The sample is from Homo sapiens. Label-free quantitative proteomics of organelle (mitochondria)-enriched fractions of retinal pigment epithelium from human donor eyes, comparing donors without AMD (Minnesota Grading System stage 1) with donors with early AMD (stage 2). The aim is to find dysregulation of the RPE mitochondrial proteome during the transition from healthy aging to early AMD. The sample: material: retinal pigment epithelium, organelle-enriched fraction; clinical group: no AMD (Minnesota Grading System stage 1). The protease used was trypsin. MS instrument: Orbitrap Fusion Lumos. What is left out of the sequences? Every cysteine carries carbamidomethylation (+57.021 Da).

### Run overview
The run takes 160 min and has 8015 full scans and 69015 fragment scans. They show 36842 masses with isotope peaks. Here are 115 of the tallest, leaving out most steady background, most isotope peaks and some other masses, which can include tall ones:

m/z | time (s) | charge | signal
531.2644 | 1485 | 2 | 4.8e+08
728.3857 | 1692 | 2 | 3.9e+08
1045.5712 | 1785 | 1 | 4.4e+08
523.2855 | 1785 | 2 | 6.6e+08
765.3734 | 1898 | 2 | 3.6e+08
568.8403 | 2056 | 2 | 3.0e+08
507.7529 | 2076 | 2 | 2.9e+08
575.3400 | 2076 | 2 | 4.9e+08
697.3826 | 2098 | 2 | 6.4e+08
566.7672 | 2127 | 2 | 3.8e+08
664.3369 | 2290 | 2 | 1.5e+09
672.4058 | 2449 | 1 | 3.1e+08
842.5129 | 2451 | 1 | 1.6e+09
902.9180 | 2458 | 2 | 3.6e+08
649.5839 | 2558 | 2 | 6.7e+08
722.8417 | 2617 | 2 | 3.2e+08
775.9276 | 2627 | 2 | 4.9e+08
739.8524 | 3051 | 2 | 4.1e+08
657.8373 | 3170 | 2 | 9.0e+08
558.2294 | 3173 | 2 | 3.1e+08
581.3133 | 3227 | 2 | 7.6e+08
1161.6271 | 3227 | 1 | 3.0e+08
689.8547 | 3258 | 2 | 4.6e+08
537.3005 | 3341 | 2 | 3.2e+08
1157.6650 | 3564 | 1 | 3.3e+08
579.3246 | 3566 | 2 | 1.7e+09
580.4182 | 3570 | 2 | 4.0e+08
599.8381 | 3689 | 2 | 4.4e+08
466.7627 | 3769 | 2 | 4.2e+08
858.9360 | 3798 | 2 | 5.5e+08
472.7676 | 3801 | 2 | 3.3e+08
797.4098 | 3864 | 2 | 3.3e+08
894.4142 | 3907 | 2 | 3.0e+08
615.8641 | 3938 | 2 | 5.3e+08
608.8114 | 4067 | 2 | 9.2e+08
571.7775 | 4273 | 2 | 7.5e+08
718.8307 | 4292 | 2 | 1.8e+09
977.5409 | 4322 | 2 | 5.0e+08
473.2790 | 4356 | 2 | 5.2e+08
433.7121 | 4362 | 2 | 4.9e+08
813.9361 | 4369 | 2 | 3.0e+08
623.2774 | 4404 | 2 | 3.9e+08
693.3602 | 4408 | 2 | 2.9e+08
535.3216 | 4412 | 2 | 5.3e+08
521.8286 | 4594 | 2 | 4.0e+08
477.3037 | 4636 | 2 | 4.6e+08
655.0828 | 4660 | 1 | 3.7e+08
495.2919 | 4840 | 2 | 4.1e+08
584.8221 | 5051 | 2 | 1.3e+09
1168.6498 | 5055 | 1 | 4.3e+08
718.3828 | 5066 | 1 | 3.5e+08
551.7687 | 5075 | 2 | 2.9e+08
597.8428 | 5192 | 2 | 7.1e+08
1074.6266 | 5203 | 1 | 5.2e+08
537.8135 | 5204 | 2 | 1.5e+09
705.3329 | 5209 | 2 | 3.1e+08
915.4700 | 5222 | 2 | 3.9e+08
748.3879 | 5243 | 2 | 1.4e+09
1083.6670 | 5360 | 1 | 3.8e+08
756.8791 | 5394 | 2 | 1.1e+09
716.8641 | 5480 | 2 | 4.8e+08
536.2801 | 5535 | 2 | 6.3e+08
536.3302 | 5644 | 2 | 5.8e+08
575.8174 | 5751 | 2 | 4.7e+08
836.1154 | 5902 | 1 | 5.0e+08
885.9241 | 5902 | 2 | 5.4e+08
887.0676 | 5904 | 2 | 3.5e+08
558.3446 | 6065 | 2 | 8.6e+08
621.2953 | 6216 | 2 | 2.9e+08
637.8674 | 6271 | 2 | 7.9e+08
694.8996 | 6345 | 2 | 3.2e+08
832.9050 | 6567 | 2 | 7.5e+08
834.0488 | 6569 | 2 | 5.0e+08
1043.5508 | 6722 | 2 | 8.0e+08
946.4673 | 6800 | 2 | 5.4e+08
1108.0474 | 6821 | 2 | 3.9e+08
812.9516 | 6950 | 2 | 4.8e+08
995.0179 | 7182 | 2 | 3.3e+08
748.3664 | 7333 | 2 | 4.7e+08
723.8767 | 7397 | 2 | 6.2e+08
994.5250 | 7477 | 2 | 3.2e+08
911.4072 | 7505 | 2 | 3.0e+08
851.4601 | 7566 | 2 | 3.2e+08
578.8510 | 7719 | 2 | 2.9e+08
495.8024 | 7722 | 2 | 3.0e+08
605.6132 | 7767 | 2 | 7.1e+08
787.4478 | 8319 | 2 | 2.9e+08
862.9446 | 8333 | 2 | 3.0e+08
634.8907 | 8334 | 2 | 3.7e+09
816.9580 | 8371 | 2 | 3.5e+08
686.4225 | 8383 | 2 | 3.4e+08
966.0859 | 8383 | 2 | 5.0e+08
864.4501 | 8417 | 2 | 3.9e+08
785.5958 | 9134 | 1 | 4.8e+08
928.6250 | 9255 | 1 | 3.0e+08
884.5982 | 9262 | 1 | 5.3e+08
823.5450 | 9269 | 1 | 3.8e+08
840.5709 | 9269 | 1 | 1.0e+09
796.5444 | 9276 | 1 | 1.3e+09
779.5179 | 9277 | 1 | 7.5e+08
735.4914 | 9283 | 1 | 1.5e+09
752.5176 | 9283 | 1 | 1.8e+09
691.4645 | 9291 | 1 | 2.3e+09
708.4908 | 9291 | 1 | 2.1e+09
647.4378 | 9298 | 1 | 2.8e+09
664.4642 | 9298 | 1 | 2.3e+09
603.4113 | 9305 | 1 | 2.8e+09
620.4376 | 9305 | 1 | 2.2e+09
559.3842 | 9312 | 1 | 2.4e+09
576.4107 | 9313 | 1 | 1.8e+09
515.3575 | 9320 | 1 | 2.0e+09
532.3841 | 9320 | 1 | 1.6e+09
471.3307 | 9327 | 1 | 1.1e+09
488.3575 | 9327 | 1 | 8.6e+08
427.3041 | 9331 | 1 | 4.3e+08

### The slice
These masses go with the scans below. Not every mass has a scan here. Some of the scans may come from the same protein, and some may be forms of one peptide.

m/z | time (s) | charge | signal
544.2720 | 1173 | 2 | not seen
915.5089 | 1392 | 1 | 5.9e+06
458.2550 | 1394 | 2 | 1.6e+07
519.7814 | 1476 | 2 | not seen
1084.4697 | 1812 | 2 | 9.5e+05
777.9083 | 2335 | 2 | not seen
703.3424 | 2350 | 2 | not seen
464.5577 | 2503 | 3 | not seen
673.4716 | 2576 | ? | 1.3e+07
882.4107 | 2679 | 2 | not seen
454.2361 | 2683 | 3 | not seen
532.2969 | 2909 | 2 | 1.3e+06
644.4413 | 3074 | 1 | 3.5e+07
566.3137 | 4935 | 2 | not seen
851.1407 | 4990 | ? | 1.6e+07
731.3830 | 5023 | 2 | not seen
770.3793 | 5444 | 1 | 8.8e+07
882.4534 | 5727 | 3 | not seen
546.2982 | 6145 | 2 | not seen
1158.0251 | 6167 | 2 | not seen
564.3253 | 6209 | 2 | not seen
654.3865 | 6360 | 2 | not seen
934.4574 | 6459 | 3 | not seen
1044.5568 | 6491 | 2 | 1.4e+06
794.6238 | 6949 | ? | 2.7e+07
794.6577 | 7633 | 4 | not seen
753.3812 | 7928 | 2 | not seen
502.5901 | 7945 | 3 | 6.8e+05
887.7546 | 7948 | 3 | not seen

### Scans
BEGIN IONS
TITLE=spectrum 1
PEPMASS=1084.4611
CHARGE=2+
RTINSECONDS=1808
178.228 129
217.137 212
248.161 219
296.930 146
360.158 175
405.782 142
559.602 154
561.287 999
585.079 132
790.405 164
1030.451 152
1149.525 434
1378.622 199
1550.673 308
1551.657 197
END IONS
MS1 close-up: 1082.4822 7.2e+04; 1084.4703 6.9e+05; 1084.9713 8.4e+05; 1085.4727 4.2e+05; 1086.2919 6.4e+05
Proposed sequence: MLDEEGDTQTEETQPSETK
Assignment confidence: 0.90
Fragment annotation:
248.161: y2
561.287: y5
790.405: y7
1149.525: y10
1378.622: y12
1550.673: y14
360.158: b3
1030.451: y9-H2O
217.137: a2

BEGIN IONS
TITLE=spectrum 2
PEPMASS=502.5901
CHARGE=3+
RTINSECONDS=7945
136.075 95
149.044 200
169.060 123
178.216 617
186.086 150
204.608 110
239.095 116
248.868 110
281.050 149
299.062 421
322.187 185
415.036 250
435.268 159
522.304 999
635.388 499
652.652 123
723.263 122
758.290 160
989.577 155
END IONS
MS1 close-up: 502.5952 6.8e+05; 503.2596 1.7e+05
Proposed sequence: GQSEDPGSLLSLFR
Assignment confidence: 0.99
Fragment annotation:
322.187: y2
435.268: y3
522.304: y4
635.388: y5
989.577: y9
186.086: b2
758.290: b8
169.060: b2-NH3

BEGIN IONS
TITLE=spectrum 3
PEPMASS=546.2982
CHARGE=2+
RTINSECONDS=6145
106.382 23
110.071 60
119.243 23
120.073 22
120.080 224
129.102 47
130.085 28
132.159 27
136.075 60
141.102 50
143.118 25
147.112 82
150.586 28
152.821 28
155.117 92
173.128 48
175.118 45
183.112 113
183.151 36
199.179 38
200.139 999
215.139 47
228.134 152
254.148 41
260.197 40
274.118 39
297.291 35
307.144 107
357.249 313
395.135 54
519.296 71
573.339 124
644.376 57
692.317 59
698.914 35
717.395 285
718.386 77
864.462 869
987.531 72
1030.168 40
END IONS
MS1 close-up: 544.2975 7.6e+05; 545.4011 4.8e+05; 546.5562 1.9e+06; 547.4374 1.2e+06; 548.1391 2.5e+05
Proposed sequence: NIFSCLPLK
Assignment confidence: 0.99
Fragment annotation:
147.112: y1
260.197: y2
357.249: y3
717.395: y6
864.462: y7
228.134: b2
129.102: y1-H2O
130.085: y1-NH3
200.139: a2
395.135: internal FSC
120.080: Imm-F

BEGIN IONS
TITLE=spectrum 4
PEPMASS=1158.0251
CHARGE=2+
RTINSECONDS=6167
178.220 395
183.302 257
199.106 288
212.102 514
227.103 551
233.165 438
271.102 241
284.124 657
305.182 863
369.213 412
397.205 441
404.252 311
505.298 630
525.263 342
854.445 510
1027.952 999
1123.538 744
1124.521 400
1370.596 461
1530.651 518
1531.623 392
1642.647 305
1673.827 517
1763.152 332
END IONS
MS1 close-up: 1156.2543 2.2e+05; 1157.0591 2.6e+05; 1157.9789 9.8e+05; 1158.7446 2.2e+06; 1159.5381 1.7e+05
Proposed sequence: FIPEGLQCSCGPDWYTVGTK
Assignment confidence: 0.90
Fragment annotation:
305.182: y3
404.252: y4
505.298: y5
854.445: y7
1123.538: y10
1370.596: y12
1530.651: y13
1027.952: y18²⁺
233.165: a2
199.106: internal PE-CO
227.103: internal PE
284.124: internal PEG

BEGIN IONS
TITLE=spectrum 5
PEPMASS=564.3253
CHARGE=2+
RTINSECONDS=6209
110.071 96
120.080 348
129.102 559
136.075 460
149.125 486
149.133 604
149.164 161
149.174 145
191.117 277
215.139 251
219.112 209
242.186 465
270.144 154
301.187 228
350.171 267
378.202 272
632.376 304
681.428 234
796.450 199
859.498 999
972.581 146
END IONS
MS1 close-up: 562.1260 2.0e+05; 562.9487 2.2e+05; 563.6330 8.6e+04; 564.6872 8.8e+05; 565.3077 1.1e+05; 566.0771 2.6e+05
Proposed sequence: AFIDPLGLPGK
Assignment confidence: 0.90
Fragment annotation:
301.187: y3
681.428: y7
796.450: y8
219.112: b2
129.102: y1-H2O
191.117: a2
120.080: Imm-F

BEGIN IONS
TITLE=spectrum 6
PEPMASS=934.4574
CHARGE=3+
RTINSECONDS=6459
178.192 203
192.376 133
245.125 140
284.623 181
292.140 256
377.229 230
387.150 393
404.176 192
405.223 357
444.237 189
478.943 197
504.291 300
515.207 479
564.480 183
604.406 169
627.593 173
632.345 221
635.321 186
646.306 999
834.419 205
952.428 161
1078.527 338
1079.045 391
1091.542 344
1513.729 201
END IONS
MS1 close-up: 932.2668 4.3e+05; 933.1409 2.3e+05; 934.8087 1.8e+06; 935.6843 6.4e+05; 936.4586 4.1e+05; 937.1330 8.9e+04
Proposed sequence: GPHLVQSDGTVPFWAHAGNAIPSSDQI
Assignment confidence: 0.90
Fragment annotation:
646.306: y6
292.140: b3
405.223: b4
504.291: b5
632.345: b6
834.419: b8
1091.542: b11
1078.527: b21²⁺
377.229: a4
387.150: internal PSSD
515.207: internal PSSDQ

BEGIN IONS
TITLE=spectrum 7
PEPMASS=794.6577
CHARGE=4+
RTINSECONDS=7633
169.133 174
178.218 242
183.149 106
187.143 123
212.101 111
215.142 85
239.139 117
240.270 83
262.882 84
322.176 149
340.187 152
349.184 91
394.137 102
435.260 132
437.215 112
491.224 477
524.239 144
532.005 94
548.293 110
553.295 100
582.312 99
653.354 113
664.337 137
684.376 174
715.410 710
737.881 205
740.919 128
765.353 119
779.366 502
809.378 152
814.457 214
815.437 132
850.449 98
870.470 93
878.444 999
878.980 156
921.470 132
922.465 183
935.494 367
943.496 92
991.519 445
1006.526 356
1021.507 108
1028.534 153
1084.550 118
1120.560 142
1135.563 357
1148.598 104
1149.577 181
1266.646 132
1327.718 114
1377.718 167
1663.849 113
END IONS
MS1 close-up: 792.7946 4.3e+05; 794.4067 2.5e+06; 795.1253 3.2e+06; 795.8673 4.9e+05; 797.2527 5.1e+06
Proposed sequence: MSQLKVSLELSVHSAEEIEGKVQGM[+15.9949]NVSK via the M+2 peak
Assignment confidence: 0.50
Fragment annotation:
779.366: y7
878.444: y8
1006.526: y9
653.354: y12²⁺
870.470: b16²⁺
991.519: b18²⁺
1084.550: b20²⁺
1148.598: b21²⁺
809.378: y15-NH3²⁺
1135.563: y21-NH3²⁺

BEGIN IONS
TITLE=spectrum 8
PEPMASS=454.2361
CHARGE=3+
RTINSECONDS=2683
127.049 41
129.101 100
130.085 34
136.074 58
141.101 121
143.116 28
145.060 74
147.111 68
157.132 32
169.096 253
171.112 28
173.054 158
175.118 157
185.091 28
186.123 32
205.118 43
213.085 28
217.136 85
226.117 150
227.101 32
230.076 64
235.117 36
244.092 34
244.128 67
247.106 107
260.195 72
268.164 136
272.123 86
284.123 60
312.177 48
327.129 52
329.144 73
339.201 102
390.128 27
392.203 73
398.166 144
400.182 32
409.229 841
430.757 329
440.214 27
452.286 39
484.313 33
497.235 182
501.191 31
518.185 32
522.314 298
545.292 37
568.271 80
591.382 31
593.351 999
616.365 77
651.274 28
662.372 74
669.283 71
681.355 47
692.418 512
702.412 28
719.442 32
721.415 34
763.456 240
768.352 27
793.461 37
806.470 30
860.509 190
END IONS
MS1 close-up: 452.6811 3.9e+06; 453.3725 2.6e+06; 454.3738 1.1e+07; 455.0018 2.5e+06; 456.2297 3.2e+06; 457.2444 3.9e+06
Proposed sequence: DGVGGDPAVALPHR
Assignment confidence: 0.99
Fragment annotation:
175.118: y1
312.177: y2
409.229: y3
205.118: y3²⁺
522.314: y4
593.351: y5
692.418: y6
763.456: y7
860.509: y8
430.757: y8²⁺
545.292: y11²⁺
173.054: b2
272.123: b3
329.144: b4
501.191: b6
669.283: b8
768.352: b9
392.203: y3-NH3
651.274: b8-H2O
145.060: a2
244.128: a3
141.101: internal PA-CO
143.116: internal AV-CO
169.096: internal PA
171.112: internal AV
185.091: internal DP-CO
213.085: internal DP
230.076: internal GGD
235.117: internal PH
268.164: internal PAV
284.123: internal DPA
327.129: internal GGDP
339.201: internal PAVA
452.286: internal PAVAL

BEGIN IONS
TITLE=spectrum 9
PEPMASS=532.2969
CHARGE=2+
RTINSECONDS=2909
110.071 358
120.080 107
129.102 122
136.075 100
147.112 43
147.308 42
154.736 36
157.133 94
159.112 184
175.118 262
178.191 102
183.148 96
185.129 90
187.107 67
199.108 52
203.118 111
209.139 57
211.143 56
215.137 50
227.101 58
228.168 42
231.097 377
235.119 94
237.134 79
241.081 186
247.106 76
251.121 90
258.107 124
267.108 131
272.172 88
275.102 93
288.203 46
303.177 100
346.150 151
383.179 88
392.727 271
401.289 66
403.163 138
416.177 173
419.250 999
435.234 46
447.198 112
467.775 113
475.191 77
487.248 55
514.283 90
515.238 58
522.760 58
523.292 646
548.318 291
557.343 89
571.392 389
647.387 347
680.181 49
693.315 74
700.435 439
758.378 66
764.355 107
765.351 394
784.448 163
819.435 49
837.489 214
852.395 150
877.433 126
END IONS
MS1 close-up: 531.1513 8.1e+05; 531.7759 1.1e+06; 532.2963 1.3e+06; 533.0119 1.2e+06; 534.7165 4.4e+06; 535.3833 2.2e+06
Proposed sequence: EPHEGLLLR
Assignment confidence: 0.99
Fragment annotation:
175.118: y1
288.203: y2
401.289: y3
571.392: y5
700.435: y6
837.489: y7
419.250: y7²⁺
467.775: y8²⁺
227.101: b2
247.106: b4²⁺
346.150: b3-H2O
475.191: b4-H2O
758.378: b7-H2O
199.108: a2
523.292: precursor-H2O²⁺
235.119: internal PH
267.108: internal HE
110.071: Imm-H

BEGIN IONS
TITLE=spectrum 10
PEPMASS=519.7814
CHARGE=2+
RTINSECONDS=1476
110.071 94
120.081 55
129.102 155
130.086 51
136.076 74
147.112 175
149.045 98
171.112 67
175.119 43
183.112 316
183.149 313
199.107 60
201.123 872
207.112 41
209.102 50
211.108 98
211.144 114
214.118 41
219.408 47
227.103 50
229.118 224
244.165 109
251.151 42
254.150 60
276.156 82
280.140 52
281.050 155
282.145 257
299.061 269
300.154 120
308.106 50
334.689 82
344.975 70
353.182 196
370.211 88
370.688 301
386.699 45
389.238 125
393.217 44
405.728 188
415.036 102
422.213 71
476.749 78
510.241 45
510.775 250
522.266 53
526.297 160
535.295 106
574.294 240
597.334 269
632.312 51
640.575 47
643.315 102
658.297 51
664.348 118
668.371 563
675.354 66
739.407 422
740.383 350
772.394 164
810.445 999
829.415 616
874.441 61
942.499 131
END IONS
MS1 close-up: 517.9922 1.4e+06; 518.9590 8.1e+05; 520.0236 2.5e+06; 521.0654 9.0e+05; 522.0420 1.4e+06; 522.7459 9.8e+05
Proposed sequence: EVAAAAHLEK
Assignment confidence: 0.99
Fragment annotation:
147.112: y1
276.156: y2
389.238: y3
526.297: y4
597.334: y5
668.371: y6
334.689: y6²⁺
739.407: y7
370.211: y7²⁺
810.445: y8
405.728: y8²⁺
229.118: b2
300.154: b3
129.102: y1-H2O
130.086: y1-NH3
211.108: b2-H2O
282.145: b3-H2O
353.182: b4-H2O
632.312: b7-H2O
874.441: b9-H2O
201.123: a2
510.775: precursor-H2O²⁺
171.112: internal VA
209.102: internal AH
214.118: internal AAA
251.151: internal HL
280.140: internal AAH
110.071: Imm-H

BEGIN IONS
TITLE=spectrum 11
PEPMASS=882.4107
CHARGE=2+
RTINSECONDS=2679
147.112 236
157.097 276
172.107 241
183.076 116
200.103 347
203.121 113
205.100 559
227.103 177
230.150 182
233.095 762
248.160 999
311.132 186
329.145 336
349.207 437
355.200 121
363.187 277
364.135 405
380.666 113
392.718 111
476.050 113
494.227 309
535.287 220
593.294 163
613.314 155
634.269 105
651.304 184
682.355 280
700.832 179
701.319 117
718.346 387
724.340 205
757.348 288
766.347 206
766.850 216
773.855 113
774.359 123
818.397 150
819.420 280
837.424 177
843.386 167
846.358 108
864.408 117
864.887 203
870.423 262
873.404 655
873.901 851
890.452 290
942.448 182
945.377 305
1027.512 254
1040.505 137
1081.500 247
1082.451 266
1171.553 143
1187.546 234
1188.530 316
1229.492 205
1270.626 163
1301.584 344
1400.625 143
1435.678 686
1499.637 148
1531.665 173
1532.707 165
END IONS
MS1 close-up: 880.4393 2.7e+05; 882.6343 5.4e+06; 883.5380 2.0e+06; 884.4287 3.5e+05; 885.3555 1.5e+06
Proposed sequence: QAEPEKEDIMVMDTK
Assignment confidence: 0.99
Fragment annotation:
147.112: y1
248.160: y2
363.187: y3
494.227: y4
593.294: y5
724.340: y6
837.424: y7
1081.500: y9
1435.678: y12
718.346: y12²⁺
818.397: y14²⁺
200.103: b2
329.145: b3
1040.505: b9
701.319: b12²⁺
230.150: y2-H2O
819.420: y7-H2O
773.855: y13-H2O²⁺
774.359: y13-NH3²⁺
183.076: b2-NH3
311.132: b3-H2O
1499.637: b13-NH3
172.107: a2
873.404: precursor-H2O²⁺
873.901: precursor-NH3²⁺
227.103: internal EP
355.200: internal PEK
Probable co-eluting peptide: TMMVNCHAHFWTTK (2+), giving b2 233.095, y3 349.207, b3 364.135, y4 535.287, y5 682.355, y7 890.452, b8 945.377, y8 1027.512, y9 1187.546, b10 1229.492, y10 1301.584

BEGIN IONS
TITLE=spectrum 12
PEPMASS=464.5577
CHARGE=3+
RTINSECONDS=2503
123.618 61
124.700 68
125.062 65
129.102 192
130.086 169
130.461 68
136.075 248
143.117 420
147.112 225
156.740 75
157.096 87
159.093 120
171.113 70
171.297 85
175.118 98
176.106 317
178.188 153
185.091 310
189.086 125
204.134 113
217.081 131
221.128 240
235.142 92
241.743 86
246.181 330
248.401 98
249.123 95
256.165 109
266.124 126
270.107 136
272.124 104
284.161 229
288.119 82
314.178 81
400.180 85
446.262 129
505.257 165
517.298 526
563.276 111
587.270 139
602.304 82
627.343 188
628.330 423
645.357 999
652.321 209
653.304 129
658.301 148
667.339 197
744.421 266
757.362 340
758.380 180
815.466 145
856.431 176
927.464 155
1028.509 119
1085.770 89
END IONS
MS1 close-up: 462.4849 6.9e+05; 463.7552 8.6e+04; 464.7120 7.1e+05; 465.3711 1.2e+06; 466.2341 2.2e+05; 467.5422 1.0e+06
Proposed sequence: FTDTAVVAHMDGK
Assignment confidence: 0.99
Fragment annotation:
147.112: y1
204.134: y2
658.301: y6
757.362: y7
856.431: y8
927.464: y9
1028.509: y10
249.123: b2
129.102: y1-H2O
130.086: y1-NH3
563.276: y11-H2O²⁺
221.128: a2
270.107: internal DTA-H2O
288.119: internal DTA

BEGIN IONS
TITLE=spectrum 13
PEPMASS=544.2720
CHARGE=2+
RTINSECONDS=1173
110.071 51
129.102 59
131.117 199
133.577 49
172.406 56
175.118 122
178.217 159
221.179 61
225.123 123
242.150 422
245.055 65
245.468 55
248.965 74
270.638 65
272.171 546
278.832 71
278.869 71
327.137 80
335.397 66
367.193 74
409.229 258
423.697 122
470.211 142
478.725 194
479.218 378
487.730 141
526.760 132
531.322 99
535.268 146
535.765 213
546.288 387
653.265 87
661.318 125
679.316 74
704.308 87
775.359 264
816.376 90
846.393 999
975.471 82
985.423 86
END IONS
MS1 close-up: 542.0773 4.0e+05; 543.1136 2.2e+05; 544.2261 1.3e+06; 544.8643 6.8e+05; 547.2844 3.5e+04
Proposed sequence: IQANDHHPR
Assignment confidence: 0.99
Fragment annotation:
175.118: y1
272.171: y2
409.229: y3
546.288: y4
661.318: y5
775.359: y6
846.393: y7
423.697: y7²⁺
487.730: y8²⁺
242.150: b2
679.316: b6
816.376: b7
478.725: y8-H2O²⁺
479.218: y8-NH3²⁺
225.123: b2-NH3
535.268: precursor-H2O²⁺
535.765: precursor-NH3²⁺
110.071: Imm-H

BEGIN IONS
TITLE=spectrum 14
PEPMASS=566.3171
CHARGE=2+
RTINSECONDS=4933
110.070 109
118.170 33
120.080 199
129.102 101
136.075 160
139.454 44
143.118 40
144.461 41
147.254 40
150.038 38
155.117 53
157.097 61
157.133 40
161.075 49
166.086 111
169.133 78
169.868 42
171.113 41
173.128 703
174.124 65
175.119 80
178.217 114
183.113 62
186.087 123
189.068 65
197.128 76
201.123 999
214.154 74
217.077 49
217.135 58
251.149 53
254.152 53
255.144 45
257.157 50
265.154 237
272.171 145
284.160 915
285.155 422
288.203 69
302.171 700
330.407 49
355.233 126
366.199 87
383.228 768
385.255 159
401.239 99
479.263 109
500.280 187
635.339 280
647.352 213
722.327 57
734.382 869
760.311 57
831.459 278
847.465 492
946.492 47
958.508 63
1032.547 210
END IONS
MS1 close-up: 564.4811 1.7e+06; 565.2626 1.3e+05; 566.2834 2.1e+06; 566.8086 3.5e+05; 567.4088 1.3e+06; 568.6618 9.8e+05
Proposed sequence: none found
Some peaks fit a peptide that may have been co-isolated: VGQISFDLPR (2+), giving b2 157.097, y1 175.119, y2 272.171, b3 285.155, y3 385.255, y4 500.280, y5 647.352, y6 734.382, y7 847.465, y9 1032.547

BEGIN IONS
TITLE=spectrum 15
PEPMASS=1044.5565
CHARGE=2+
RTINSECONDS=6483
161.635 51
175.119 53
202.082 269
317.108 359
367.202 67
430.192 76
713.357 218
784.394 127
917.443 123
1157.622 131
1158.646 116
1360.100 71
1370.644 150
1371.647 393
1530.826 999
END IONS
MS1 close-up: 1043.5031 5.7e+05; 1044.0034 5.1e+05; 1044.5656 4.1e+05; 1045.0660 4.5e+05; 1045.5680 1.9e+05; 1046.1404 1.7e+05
Proposed sequence: NSDLKPYIIFIAPPSQER
Assignment confidence: 0.90
Fragment annotation:
175.119: y1
713.357: y6
784.394: y7
1157.622: y10
1530.826: y13
202.082: b2
317.108: b3
430.192: b4

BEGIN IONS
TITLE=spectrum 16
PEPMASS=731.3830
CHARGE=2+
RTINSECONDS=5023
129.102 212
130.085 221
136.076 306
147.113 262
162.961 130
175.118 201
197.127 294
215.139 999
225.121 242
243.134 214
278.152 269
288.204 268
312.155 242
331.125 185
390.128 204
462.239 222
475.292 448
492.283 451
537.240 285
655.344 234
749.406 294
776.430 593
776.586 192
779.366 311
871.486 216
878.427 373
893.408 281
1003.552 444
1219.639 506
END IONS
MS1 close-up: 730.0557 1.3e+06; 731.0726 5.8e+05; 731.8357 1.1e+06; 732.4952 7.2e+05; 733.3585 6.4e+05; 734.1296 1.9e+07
Proposed sequence: ELSENINAVTLMK
Assignment confidence: 0.99
Fragment annotation:
147.113: y1
278.152: y2
492.283: y4
776.430: y7
1003.552: y9
1219.639: y11
243.134: b2
129.102: y1-H2O
130.085: y1-NH3
225.121: b2-H2O
312.155: b3-H2O
215.139: a2
331.125: internal SEN

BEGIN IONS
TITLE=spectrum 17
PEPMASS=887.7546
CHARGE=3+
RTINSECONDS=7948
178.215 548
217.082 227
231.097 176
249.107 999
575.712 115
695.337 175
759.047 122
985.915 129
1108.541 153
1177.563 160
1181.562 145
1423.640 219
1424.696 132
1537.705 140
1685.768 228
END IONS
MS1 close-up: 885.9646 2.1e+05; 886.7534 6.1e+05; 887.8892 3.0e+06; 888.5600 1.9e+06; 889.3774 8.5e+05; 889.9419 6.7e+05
Proposed sequence: TDLDIHIN[+0.9840]GQSIDNFQISETGLTE
Assignment confidence: 0.50
Fragment annotation:
249.107: y2
217.082: b2
695.337: b6
1108.541: b10
1537.705: b14
231.097: y2-H2O
1177.563: b11-H2O

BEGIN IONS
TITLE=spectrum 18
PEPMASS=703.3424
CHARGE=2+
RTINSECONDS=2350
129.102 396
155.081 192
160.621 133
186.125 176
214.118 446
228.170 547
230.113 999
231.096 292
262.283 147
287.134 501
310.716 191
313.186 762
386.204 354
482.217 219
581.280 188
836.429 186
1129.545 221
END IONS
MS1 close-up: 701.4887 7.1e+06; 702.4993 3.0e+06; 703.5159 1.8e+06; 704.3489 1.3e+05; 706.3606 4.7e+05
Proposed sequence: TEVSTVSSTQVGPN
Assignment confidence: 0.90
Fragment annotation:
230.113: y2
287.134: y3
386.204: y4
231.096: b2

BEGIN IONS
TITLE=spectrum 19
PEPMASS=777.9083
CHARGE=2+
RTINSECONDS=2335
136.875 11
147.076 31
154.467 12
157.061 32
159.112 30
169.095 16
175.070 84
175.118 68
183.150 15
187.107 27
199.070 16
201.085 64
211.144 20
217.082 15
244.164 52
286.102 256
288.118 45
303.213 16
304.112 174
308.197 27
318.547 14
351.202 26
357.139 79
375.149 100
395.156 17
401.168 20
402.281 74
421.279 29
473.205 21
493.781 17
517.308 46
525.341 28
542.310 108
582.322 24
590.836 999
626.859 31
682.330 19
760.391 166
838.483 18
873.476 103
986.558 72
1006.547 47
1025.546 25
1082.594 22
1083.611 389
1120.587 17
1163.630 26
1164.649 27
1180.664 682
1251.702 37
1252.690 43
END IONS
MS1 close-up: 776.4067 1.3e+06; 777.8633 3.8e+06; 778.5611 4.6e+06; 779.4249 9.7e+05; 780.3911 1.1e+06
Proposed sequence: SSEAPPLINEDVKR
Assignment confidence: 0.99
Fragment annotation:
175.118: y1
303.213: y2
402.281: y3
517.308: y4
760.391: y6
873.476: y7
986.558: y8
493.781: y8²⁺
1083.611: y9
542.310: y9²⁺
1180.664: y10
590.836: y10²⁺
1251.702: y11
175.070: b2
304.112: b3
375.149: b4
1163.630: y10-NH3
582.322: y10-NH3²⁺
157.061: b2-H2O
286.102: b3-H2O
357.139: b4-H2O
147.076: a2
169.095: internal AP
183.150: internal PL-CO
199.070: internal SE-H2O
201.085: internal EA
211.144: internal PL
217.082: internal SE
288.118: internal SEA
308.197: internal PPL
421.279: internal PPLI

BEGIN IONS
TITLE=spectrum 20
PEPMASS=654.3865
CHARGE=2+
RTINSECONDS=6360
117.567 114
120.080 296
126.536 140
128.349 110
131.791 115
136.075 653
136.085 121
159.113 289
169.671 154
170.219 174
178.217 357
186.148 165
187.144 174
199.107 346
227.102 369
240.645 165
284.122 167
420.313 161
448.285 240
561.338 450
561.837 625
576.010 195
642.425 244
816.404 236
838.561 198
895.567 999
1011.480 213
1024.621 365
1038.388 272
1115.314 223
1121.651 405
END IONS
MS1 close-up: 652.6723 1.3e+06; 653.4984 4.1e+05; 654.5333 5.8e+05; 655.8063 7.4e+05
Proposed sequence: SVPEGPVQLLIR
Assignment confidence: 0.90
Fragment annotation:
642.425: y5
838.561: y7
895.567: y8
448.285: y8²⁺
1024.621: y9
1121.651: y10
561.338: y10²⁺
159.113: a2
284.122: internal PEG
561.837: y10²⁺ M+1

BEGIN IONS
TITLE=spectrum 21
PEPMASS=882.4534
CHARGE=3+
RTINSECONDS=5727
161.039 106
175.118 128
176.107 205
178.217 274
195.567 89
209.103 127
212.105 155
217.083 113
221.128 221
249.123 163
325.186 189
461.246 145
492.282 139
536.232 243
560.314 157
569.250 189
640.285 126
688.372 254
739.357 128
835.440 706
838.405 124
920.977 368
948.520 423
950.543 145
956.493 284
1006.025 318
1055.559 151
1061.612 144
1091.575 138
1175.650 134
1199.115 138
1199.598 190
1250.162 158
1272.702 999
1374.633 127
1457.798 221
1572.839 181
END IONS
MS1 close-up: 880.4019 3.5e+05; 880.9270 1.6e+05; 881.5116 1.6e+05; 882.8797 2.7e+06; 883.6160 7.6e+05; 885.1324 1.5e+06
Proposed sequence: FTDTAVVAHMDGKPNLIFQVANTR
Assignment confidence: 0.99
Fragment annotation:
175.118: y1
461.246: y4
560.314: y5
688.372: y6
835.440: y7
948.520: y8
1061.612: y9
1175.650: y10
1272.702: y11
1457.798: y13
1572.839: y14
920.977: y16²⁺
956.493: y17²⁺
1006.025: y18²⁺
1055.559: y19²⁺
1199.115: y22²⁺
249.123: b2
536.232: b5
221.128: a2
209.103: internal AH
217.083: internal TD
325.186: internal PNL

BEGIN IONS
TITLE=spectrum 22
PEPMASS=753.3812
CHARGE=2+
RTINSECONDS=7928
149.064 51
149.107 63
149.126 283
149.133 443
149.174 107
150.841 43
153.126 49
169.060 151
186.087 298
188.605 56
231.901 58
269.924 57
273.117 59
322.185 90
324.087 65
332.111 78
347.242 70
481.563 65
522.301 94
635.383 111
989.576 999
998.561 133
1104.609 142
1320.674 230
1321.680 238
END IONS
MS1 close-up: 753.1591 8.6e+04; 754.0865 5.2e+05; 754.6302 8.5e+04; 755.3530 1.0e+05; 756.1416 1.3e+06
Same neutral mass as scan 2, at another charge and at about the same time. Shared peaks include that scan's b2, y2, y4, y5 and y9.
Proposed sequence: GQSEDPGSLLSLFR
Assignment confidence: 0.99
Fragment annotation:
322.185: y2
522.301: y4
635.383: y5
989.576: y9
1104.609: y10
1320.674: y12
186.087: b2
273.117: b3
169.060: b2-NH3
1321.680: y12 M+1

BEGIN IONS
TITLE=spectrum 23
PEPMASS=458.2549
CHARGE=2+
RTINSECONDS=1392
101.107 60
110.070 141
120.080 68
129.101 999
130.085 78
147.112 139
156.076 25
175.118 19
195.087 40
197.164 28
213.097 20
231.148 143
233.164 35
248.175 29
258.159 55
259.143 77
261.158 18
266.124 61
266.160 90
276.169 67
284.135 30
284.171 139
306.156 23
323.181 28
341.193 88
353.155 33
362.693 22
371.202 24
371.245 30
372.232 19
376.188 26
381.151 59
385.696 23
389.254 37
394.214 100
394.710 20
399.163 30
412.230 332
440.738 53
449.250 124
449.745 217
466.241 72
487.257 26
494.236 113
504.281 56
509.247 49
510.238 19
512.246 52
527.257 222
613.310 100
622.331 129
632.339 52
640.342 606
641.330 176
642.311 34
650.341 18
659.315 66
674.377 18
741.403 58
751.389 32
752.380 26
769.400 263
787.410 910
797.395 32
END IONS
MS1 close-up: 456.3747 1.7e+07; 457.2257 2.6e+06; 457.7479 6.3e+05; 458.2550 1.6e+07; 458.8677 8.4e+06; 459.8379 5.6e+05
Proposed sequence: KFLDAGHK
Assignment confidence: 0.99
Fragment annotation:
147.112: y1
284.171: y2
341.193: y3
412.230: y4
527.257: y5
640.342: y6
787.410: y7
276.169: b2
389.254: b3
504.281: b4
632.339: b6
769.400: b7
129.101: y1-H2O
130.085: y1-NH3
266.160: y2-H2O
323.181: y3-H2O
509.247: y5-H2O
622.331: y6-H2O
385.696: y7-NH3²⁺
258.159: b2-H2O
259.143: b2-NH3
371.245: b3-H2O
372.232: b3-NH3
487.257: b4-NH3
751.389: b7-H2O
101.107: a1
248.175: a2
741.403: a7
449.250: precursor-H2O²⁺
449.745: precursor-NH3²⁺
195.087: internal GH
233.164: internal FL-CO
261.158: internal FL
266.124: internal AGH
376.188: internal FLD
381.151: internal DAGH
110.070: Imm-H
120.080: Imm-F

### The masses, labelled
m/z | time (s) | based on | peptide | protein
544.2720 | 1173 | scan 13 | IQANDHHPR | SLC7A2
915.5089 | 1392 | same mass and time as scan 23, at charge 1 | KFLDAGHK | PDIA3
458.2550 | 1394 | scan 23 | KFLDAGHK | PDIA3
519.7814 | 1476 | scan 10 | EVAAAAHLEK | PAG1
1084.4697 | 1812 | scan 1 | MLDEEGDTQTEETQPSETK | EIF2S2
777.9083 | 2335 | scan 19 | SSEAPPLINEDVKR | RPN1
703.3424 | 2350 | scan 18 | TEVSTVSSTQVGPN | OPN1SW
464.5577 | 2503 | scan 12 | FTDTAVVAHMDGK | KCNJ13
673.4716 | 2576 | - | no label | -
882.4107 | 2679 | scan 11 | QAEPEKEDIMVMDTK | ITPR1
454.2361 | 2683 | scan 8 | DGVGGDPAVALPHR | LMAN1
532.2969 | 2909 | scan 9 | EPHEGLLLR | SLC3A2
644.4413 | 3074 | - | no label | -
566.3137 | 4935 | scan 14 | no label | -
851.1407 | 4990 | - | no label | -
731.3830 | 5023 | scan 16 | ELSENINAVTLMK | GOLGA4
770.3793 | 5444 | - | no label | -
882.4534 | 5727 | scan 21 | FTDTAVVAHMDGKPNLIFQVANTR | KCNJ13
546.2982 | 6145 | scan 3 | NIFSCLPLK | EPHX4
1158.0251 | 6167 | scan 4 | FIPEGLQCSCGPDWYTVGTK | OPN1SW
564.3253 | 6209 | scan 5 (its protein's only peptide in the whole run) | AFIDPLGLPGK | NAALAD2 (rests on one peptide)
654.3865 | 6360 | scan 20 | SVPEGPVQLLIR | PDZD2
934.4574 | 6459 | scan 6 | GPHLVQSDGTVPFWAHAGNAIPSSDQI | LMAN1
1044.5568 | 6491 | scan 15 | NSDLKPYIIFIAPPSQER | PALS1
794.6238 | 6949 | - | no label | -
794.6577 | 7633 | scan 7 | MSQLKVSLELSVHSAEEIEGKVQGM[+15.9949]NVSK via the M+2 peak (uncertain) | TDRD9, if the peptide is right
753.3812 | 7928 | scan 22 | GQSEDPGSLLSLFR | SLC3A2
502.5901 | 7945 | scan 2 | GQSEDPGSLLSLFR | SLC3A2
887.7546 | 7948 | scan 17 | TDLDIHIN[+0.9840]GQSIDNFQISETGLTE (uncertain) | KCNJ13, if the peptide is right

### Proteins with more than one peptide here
- Scans 2, 9 and 22: 2 peptides of Amino acid transporter heavy chain SLC3A2 (SLC3A2, P08195). These scans cover residues 511-524 and 617-625 of its 630 residues.
- Scans 4 and 18: 2 peptides of Short-wave-sensitive opsin 1 (OPN1SW, P03999). These scans cover residues 172-191 and 332-345 of its 345 residues.
- Scans 6 and 8: 2 peptides of Protein ERGIC-53 (LMAN1, P49257). These scans cover residues 31-44 and 54-80 of its 510 residues.
- Scans 12 and 21: 2 peptides of Inward rectifier potassium channel 13 (KCNJ13, O60928). These scans cover residues 172-195 of its 360 residues. Scan 17 may belong here too.